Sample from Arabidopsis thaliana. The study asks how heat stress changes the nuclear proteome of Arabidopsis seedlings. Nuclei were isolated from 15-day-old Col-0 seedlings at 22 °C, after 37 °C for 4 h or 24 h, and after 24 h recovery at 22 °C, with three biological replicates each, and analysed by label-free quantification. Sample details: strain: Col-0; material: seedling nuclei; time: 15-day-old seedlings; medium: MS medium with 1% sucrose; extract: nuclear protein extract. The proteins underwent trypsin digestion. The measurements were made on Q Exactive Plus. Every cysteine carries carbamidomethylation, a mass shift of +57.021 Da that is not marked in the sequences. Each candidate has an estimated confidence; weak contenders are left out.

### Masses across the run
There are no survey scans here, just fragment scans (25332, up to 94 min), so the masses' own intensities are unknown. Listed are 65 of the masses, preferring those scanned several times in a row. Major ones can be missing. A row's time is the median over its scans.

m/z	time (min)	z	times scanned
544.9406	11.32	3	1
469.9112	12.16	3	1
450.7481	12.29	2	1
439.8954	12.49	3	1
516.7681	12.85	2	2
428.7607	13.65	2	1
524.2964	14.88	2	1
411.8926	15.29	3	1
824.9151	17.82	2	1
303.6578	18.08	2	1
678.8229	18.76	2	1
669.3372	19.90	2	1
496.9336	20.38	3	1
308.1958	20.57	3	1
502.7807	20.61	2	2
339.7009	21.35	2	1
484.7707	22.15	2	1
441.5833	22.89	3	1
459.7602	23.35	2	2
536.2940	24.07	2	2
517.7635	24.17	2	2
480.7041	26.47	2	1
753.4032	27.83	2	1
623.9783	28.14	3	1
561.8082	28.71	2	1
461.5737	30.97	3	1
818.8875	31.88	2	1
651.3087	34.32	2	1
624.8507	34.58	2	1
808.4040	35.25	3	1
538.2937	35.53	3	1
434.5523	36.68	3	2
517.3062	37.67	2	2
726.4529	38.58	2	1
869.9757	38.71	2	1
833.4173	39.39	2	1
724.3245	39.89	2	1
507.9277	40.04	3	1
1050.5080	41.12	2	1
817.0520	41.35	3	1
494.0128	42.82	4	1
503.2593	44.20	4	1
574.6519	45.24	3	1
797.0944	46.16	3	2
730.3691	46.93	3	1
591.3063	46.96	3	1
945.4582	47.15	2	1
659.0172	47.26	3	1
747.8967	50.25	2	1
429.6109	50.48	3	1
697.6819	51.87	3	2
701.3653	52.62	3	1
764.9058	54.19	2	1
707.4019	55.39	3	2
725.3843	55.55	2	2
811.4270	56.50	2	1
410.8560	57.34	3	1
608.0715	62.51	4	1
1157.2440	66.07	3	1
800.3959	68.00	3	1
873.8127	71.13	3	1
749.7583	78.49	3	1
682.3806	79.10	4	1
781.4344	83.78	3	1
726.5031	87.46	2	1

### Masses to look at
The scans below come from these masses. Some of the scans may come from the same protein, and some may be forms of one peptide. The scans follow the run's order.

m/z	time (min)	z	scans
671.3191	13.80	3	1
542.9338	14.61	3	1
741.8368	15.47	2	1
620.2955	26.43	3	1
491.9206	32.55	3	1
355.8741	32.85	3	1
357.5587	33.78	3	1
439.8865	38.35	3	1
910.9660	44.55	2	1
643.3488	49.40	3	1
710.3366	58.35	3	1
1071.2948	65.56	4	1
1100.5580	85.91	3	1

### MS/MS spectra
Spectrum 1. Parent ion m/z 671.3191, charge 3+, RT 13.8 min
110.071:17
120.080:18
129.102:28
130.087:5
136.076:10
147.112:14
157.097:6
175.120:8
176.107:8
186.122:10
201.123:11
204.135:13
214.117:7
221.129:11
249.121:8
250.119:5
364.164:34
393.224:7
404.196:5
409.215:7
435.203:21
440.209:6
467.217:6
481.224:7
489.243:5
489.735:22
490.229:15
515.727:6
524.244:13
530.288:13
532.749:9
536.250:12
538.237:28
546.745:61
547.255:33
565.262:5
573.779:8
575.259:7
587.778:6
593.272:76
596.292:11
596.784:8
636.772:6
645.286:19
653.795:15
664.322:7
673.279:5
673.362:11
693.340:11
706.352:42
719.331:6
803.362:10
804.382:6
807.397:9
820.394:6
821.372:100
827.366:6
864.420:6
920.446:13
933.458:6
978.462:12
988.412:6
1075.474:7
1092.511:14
Candidates, best first: {"VGVHHYNGNNVDLGTACGK": "high, 99%"}
Source protein: Large ribosomal subunit protein eL30y (RPL30B, Q8VZ19)
Annotation: immonium H (110.071), a2 (129.102), y1-NH3 (130.087), immonium Y (136.076), y1 (147.112), b2 (157.097), y2-H2O (186.122), y2 (204.135), internal-NV (214.117), y3 (364.164), b4 (393.224), b7²⁺ (404.196), y4 (435.203), b9-NH3²⁺ (481.224), b9²⁺ (489.735), b5 (530.288), y5 (536.250), b10-NH3²⁺ (538.237), b10²⁺ (546.745), y6-H2O (575.259), b11-NH3²⁺ (587.778), y6 (593.272), b11²⁺ (596.292), b12-NH3²⁺ (645.286), b12²⁺ (653.795), b6 (693.340), y7 (706.352), y8-H2O (803.362), b7 (807.397), y8 (821.372), b8 (864.420), y9 (920.446), b9 (978.462), b10-NH3 (1075.474), b10 (1092.511)

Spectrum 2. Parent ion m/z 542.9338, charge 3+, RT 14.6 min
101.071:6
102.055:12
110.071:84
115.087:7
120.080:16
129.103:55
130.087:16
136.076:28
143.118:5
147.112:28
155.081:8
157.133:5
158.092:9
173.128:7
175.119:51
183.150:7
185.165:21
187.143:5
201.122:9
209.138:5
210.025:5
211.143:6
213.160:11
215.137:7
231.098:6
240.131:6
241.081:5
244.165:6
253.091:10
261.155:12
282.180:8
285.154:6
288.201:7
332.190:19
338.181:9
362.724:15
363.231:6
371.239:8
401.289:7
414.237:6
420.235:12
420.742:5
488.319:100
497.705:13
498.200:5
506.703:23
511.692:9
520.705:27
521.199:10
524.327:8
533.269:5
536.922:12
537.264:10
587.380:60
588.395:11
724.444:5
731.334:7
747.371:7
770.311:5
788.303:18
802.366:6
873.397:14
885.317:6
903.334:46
Candidates, best first: {"EESRGNDDHVSLIR": "high, 99%"}
Source protein: 14-3-3-like protein GF14 chi (GRF1, P42643)
Annotation: a1 (102.055), immonium H (110.071), y1-NH3 (158.092), internal-SL-CO (173.128), y1 (175.119), internal-SL (201.122), a2 (231.098), b2-H2O (241.081), internal-DH (253.091), y2 (288.201), y6²⁺ (362.724), y3 (401.289), y7²⁺ (420.235), y4 (488.319), b9-H2O²⁺ (511.692), b9²⁺ (520.705), prec-H2O³⁺ (536.922), prec-NH3³⁺ (537.264), y5 (587.380), y6 (724.444), b7-H2O (770.311), b7 (788.303), b8-H2O (885.317), b8 (903.334)

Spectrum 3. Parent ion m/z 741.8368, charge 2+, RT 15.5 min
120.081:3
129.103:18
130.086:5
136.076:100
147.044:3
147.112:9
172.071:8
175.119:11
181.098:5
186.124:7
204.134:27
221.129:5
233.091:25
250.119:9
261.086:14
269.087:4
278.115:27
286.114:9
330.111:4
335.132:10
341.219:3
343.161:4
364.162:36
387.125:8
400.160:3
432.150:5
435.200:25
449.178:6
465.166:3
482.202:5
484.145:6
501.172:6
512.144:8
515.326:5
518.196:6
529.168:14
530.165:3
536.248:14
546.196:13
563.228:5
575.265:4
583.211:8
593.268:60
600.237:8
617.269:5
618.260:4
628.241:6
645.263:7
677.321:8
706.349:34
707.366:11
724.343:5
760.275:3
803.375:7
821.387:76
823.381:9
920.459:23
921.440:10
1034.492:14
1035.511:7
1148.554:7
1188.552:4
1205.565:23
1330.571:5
Compared with scan 1, the neutral mass is about 529.28 Da lighter. Shared peaks include that scan's y2, y3, y4, y5, y6, y7, y8 and y9. Moved by the same mass: that scan's b7 to 278.115 (b2 here), b9 to 449.178 (b4 here), b10 to 563.228 (b5 here).
Candidates, best first: {"YNGNNVDLGTACGK": "high, 99%"}
Source protein: Large ribosomal subunit protein eL30y (RPL30B, Q8VZ19) (or a close relative)
Annotation: y1-H2O (129.103), y1-NH3 (130.086), immonium Y (136.076), y1 (147.112), internal-NG (172.071), y2-H2O (186.124), y2 (204.134), a2 (250.119), b2-NH3 (261.086), b2 (278.115), internal-NGN (286.114), b3 (335.132), y3 (364.162), internal-NGNN (400.160), b4-NH3 (432.150), y4 (435.200), b4 (449.178), y5 (536.248), b5-NH3 (546.196), b5 (563.228), y6-H2O (575.265), y6 (593.268), b6-NH3 (645.263), y7 (706.349), b7-NH3 (760.275), y8-H2O (803.375), y8 (821.387), y9 (920.459), y10 (1034.492), y11 (1148.554), y12-NH3 (1188.552), y12 (1205.565)

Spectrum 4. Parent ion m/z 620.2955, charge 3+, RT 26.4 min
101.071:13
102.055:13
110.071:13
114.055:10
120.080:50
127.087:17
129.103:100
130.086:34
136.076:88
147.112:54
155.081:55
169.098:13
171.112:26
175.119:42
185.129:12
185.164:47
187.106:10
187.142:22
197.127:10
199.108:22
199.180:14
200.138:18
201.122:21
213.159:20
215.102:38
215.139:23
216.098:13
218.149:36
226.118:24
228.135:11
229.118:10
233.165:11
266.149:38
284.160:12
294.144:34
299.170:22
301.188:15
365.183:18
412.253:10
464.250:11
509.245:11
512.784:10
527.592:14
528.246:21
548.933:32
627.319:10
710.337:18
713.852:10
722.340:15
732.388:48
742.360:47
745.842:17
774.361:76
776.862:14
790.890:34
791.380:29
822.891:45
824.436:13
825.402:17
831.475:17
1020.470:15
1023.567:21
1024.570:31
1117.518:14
Candidates, best first: {"(+42.01)-ATPGASSARDEFVYM(+15.99)AK": "high, 99%"}
Source protein: 14-3-3-like protein GF14 chi (GRF1, P42643)
Annotation: immonium E (102.055), b1 (114.055), immonium F (120.080), y1-H2O (129.103), y1-NH3 (130.086), immonium Y (136.076), y1 (147.112), a2 (187.106), y2-H2O (200.138), y2-NH3 (201.122), b2 (215.102), internal-GAS (216.098), y2 (218.149), internal-PGA (226.118), a3 (284.160), b3-H2O (294.144), y3-CH4SO (301.188), y3 (365.183), y4-CH4SO (464.250), y4 (528.246), y5 (627.319), y12²⁺ (710.337), y13-CH4SO²⁺ (713.852), y14-CH4SO²⁺ (742.360), y13²⁺ (745.842), y14²⁺ (774.361), y15-CH4SO²⁺ (790.890), y15²⁺ (822.891)

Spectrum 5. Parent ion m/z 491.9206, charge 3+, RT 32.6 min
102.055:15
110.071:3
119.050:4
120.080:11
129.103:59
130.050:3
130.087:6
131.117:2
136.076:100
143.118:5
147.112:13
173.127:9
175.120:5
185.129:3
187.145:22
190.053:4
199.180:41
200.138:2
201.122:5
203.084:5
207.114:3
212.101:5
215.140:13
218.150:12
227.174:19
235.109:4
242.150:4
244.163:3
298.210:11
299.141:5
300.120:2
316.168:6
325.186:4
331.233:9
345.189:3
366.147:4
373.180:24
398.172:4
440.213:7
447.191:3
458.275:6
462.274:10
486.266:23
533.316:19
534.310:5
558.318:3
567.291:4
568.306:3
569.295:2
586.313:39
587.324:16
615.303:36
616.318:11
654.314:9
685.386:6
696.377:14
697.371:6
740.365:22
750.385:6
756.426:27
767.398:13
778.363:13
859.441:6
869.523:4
Candidates, best first: {"RSEIEYYAMLAK": "high, 99%"}
Source protein: Large ribosomal subunit protein eL30y (RPL30B, Q8VZ19) (or a close relative)
Annotation: immonium E (102.055), y1-H2O (129.103), y1-NH3 (130.087), immonium Y (136.076), y1 (147.112), y2-H2O (200.138), y2-NH3 (201.122), y2 (218.150), internal-AML (316.168), y3 (331.233), a3 (345.189), internal-YAM (366.147), b3 (373.180), internal-YYA (398.172), a4 (458.275), y4 (462.274), b4 (486.266), y5 (533.316), b5 (615.303), y6 (696.377), b6 (778.363), y7 (859.441)

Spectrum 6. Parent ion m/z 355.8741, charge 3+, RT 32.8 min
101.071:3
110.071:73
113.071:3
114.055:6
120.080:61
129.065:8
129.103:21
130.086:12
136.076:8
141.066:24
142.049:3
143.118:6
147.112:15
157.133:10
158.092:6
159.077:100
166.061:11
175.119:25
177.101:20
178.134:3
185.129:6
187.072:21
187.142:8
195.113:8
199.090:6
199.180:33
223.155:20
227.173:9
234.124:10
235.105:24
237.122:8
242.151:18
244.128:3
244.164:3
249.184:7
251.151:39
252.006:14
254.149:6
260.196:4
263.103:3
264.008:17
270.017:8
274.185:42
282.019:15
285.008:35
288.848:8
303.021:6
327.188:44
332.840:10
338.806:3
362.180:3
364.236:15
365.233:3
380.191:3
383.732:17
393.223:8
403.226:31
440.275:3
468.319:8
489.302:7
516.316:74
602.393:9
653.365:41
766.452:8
Candidates, best first: {"DALLHLEVR": "high, 99%"}
Source protein: Gamma-glutamylcyclotransferase 2-3 (GGCT2;3, Q84QC1)
Annotation: immonium H (110.071), internal-AL-CO (157.133), y1-NH3 (158.092), a2 (159.077), y1 (175.119), internal-AL (185.129), b2 (187.072), internal-LL-CO (199.180), internal-LH-CO (223.155), internal-LL (227.173), internal-LH (251.151), y2 (274.185), y5²⁺ (327.188), internal-HLE-H2O (362.180), internal-LLH (364.236), internal-HLE (380.191), y6²⁺ (383.732), y3 (403.226), y7²⁺ (440.275), y4 (516.316), y5 (653.365), y6 (766.452)

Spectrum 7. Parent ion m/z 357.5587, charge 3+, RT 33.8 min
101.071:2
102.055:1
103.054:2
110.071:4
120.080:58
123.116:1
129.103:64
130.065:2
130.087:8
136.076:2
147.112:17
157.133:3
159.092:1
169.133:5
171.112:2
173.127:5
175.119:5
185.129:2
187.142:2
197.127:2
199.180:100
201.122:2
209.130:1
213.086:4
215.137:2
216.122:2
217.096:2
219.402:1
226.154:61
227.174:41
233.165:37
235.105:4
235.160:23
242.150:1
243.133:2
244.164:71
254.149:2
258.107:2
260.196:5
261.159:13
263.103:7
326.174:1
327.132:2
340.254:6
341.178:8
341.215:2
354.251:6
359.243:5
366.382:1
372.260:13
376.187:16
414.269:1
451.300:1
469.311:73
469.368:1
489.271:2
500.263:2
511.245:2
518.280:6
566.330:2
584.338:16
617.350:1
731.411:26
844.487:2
Candidates, best first: {"LLLFDPKPK": "high, 99%"}
Source protein: DNA-directed RNA polymerase subunit (At1g75670, Q8H1F8)
Annotation: immonium F (120.080), y1-H2O (129.103), y1-NH3 (130.087), y1 (147.112), a2 (199.180), internal-DP (213.086), y2-H2O (226.154), b2 (227.174), internal-LF-CO (233.165), internal-FD-CO (235.105), y4²⁺ (235.160), y2 (244.164), internal-LF (261.159), internal-FD (263.103), b3 (340.254), internal-DPK (341.178), y3 (372.260), internal-LFD (376.187), y4-H2O (451.300), y4 (469.311), internal-LLFD (489.271), y5-H2O (566.330), y5 (584.338), y6 (731.411), y7 (844.487)

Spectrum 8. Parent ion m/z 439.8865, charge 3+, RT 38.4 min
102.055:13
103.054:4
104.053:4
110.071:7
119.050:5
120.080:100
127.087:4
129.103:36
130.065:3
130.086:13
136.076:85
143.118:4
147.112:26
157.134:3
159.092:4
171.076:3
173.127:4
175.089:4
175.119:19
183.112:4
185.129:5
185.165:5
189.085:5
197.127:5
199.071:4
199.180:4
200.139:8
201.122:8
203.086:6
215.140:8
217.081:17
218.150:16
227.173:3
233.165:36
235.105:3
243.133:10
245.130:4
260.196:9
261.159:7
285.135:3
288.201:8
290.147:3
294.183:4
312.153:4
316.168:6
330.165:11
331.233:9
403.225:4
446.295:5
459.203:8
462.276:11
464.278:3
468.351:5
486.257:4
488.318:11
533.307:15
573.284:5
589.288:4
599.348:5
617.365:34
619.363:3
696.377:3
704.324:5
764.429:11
Relative to scan 5, the neutral mass is about 156.10 Da lighter. Recurring here: scan 5's y1, y2, y3, y4, y5 and y6. Shifted by that mass: scan 5's b3 to 217.081 (b2 here), b4 to 330.165 (b3 here), b5 to 459.203 (b4 here).
Candidates, best first: {"SEIEYYAMLAK": "high, 99%"}
Source protein: Large ribosomal subunit protein eL30y (RPL30B, Q8VZ19) (or a close relative)
Annotation: immonium E (102.055), immonium M (104.053), y1-H2O (129.103), y1-NH3 (130.086), immonium Y (136.076), y1 (147.112), a2 (189.085), b2-H2O (199.071), y2-H2O (200.139), y2-NH3 (201.122), b2 (217.081), y2 (218.150), b3-H2O (312.153), internal-AML (316.168), b3 (330.165), y3 (331.233), b4 (459.203), y4 (462.276), y5 (533.307), y6 (696.377)

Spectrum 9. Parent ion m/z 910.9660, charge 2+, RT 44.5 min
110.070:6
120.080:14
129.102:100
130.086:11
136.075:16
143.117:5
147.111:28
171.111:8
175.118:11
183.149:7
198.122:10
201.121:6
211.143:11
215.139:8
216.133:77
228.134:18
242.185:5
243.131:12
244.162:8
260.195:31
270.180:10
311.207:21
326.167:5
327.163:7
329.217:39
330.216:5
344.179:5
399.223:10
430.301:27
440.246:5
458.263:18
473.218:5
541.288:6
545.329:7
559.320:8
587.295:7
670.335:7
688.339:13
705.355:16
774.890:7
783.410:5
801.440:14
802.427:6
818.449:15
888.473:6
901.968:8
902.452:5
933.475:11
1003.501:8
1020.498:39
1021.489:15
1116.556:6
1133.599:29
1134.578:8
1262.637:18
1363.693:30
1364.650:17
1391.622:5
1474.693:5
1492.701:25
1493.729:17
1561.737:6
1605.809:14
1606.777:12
Candidates, best first: {"SKIETELSDICDGILK": "high, 99%"}
Source protein: 14-3-3-like protein GF14 chi (GRF1, P42643)
Annotation: y1-H2O (129.102), y1-NH3 (130.086), internal-GI-CO (143.117), y1 (147.111), internal-GI (171.111), b2-H2O (198.122), internal-LS (201.121), b2 (216.133), y2-H2O (242.185), y2 (260.195), b3-H2O (311.207), b3 (329.217), internal-IET (344.179), internal-DGIL (399.223), y4 (430.301), b4-H2O (440.246), b4 (458.263), b5-H2O (541.288), y5 (545.329), b6-H2O (670.335), b6 (688.339), y6 (705.355), b7-H2O (783.410), b7 (801.440), y7 (818.449), b8 (888.473), prec-H2O²⁺ (901.968), prec-NH3²⁺ (902.452), y8 (933.475), b9 (1003.501), y9 (1020.498), y10-NH3 (1116.556), y10 (1133.599), y11 (1262.637), y12 (1363.693), b12 (1391.622), y13-H2O (1474.693), y13 (1492.701), b14 (1561.737), y14 (1605.809)

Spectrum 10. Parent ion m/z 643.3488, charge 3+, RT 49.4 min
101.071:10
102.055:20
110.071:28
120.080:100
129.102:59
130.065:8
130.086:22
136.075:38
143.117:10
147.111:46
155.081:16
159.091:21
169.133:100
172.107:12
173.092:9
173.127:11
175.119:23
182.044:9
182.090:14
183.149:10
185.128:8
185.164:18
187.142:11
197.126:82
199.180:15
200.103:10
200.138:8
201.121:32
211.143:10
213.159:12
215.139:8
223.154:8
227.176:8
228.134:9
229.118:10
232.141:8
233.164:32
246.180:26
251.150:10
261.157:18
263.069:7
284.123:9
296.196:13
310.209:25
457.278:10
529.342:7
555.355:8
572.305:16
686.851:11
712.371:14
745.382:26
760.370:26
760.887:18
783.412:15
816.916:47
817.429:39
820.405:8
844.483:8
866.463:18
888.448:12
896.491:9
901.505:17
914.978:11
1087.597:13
Candidates, best first: {"VPVLFIAGDRDPLCEVK": "high, 99%"}
Source protein: Carboxymethylenebutenolidase homolog (At1g35420, F4HYC8)
Annotation: immonium E (102.055), immonium F (120.080), y1-H2O (129.102), y1-NH3 (130.086), y1 (147.111), a2 (169.133), internal-PL-CO (183.149), internal-IA (185.128), internal-VL-CO (185.164), b2 (197.126), internal-EV-CO (201.121), internal-PL (211.143), internal-VL (213.159), internal-EV (229.118), internal-LF-CO (233.164), y2 (246.180), internal-LF (261.157), b3 (296.196), internal-PVL (310.209), internal-PVLF (457.278), y12²⁺ (686.851), y6 (745.382), y13²⁺ (760.370), y14²⁺ (816.916), y15²⁺ (866.463), y16²⁺ (914.978)

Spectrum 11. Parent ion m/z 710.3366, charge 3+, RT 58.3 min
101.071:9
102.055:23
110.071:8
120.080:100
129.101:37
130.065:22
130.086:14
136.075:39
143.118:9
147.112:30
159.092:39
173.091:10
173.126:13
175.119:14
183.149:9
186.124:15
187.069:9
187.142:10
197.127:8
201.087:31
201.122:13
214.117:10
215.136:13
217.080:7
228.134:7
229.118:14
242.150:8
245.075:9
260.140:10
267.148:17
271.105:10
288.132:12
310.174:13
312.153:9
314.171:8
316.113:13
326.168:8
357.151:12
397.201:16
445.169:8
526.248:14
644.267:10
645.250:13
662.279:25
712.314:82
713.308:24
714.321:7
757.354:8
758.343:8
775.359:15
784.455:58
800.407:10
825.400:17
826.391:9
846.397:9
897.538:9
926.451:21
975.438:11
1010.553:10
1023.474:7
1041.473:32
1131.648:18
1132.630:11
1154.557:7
Candidates, best first: {"QAFDEAIAELDTLGEESYK": "high, 99%"}
Source protein: 14-3-3-like protein GF14 chi (GRF1, P42643) (or a close relative)
Annotation: a1 (101.071), immonium E (102.055), immonium F (120.080), y1-H2O (129.101), y1-NH3 (130.086), immonium Y (136.075), y1 (147.112), internal-EA-CO (173.091), internal-GE (187.069), internal-TL-CO (187.142), internal-TL-H2O (197.127), internal-EA (201.087), internal-LD-CO (201.122), internal-TL (215.136), internal-DT (217.080), internal-LD (229.118), internal-DE (245.075), y2 (310.174), internal-EAI (314.171), internal-DEA (316.113), y3 (397.201), b4-NH3 (445.169), y4 (526.248), b6-H2O (644.267), b6-NH3 (645.250), b6 (662.279), y6 (712.314), b7-H2O (757.354), b7-NH3 (758.343), b7 (775.359), y7 (825.400), b8 (846.397), y8 (926.451), b9 (975.438), y9-H2O (1023.474), y9 (1041.473), y10 (1154.557)

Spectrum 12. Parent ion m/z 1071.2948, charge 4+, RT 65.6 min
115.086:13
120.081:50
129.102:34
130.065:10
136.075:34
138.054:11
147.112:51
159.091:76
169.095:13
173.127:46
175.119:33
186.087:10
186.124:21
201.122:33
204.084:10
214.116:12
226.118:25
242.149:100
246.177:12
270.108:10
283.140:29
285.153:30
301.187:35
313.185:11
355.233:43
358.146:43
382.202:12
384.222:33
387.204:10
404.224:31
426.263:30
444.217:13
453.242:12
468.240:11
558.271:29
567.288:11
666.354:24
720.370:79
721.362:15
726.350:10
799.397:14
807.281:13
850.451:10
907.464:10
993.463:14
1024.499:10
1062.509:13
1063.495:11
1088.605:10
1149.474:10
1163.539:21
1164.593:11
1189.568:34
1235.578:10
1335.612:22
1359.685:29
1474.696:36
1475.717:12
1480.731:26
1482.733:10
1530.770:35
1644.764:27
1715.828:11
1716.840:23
Candidates, best first: unidentified

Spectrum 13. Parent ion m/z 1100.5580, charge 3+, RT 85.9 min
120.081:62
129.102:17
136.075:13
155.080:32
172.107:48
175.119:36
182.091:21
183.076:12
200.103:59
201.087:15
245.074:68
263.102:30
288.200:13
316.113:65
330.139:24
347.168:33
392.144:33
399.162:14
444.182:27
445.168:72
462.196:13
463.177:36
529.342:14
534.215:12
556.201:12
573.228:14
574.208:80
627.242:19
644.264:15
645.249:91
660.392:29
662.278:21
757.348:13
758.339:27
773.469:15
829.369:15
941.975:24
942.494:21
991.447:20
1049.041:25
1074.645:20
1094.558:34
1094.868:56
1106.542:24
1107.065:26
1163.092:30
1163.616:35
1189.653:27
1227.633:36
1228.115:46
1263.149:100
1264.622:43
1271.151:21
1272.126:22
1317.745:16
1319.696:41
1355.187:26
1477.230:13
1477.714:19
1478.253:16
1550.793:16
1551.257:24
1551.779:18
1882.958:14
Candidates, best first: {"QAFDEAIAELDTLGEESYKDSTLIMQLLR": "high, 99%"}
Source protein: 14-3-3-like protein GF14 chi (GRF1, P42643) (or a close relative)
Annotation: immonium F (120.081), immonium Y (136.075), a2 (172.107), y1 (175.119), b2-H2O (182.091), b2-NH3 (183.076), b2 (200.103), internal-EA (201.087), internal-DE (245.074), internal-FD (263.102), y2 (288.200), internal-DEA (316.113), b3-NH3 (330.139), b3 (347.168), internal-FDE (392.144), b4-H2O (444.182), b4-NH3 (445.168), b4 (462.196), internal-AFDE (463.177), y4 (529.342), b5-H2O (573.228), b5-NH3 (574.208), b6-H2O (644.264), b6-NH3 (645.249), y5 (660.392), b6 (662.278), b7-H2O (757.348), b7-NH3 (758.339), y6 (773.469), b8-NH3 (829.369), y16²⁺ (941.975), y18²⁺ (1049.041), y9 (1074.645), prec-H2O³⁺ (1094.558), prec-NH3³⁺ (1094.868), y19²⁺ (1106.542), y20²⁺ (1163.092), y10 (1189.653), y21²⁺ (1227.633), y22²⁺ (1263.149), y11 (1317.745), y23²⁺ (1319.696), y24²⁺ (1355.187), y26²⁺ (1477.230), y27²⁺ (1550.793), y16 (1882.958)

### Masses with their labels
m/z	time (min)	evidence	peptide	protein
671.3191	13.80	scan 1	VGVHHYNGNNVDLGTACGK	RPL30B
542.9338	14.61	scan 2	EESRGNDDHVSLIR	GRF1
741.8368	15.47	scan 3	YNGNNVDLGTACGK	RPL30B (or a close relative)
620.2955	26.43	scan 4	(+42.01)-ATPGASSARDEFVYM(+15.99)AK	GRF1
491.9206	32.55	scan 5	RSEIEYYAMLAK	RPL30B (or a close relative)
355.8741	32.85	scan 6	DALLHLEVR	GGCT2;3
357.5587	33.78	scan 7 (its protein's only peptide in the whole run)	LLLFDPKPK	DNA-directed RNA polymerase subunit (Q8H1F8) (rests on one peptide)
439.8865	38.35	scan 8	SEIEYYAMLAK	RPL30B (or a close relative)
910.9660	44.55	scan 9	SKIETELSDICDGILK	GRF1
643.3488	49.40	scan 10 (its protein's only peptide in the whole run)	VPVLFIAGDRDPLCEVK	Carboxymethylenebutenolidase homolog (F4HYC8) (rests on one peptide)
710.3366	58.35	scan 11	QAFDEAIAELDTLGEESYK	GRF1 (or a close relative)
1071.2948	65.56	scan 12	unknown	-
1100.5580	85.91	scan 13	QAFDEAIAELDTLGEESYKDSTLIMQLLR	GRF1 (or a close relative)

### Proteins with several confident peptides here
- Scans 1, 3, 5 and 8: 4 peptides of Large ribosomal subunit protein eL30y (RPL30B, Q8VZ19). These scans cover residues 57-87 of its 112 residues. 3 of the peptides could also come from a close relative.
- Scans 2, 4, 9, 11 and 13: 5 peptides of 14-3-3-like protein GF14 chi (GRF1, P42643). These scans cover residues 2-18, 78-91, 95-110 and 205-233 of its 267 residues. 2 of the peptides could also come from a close relative.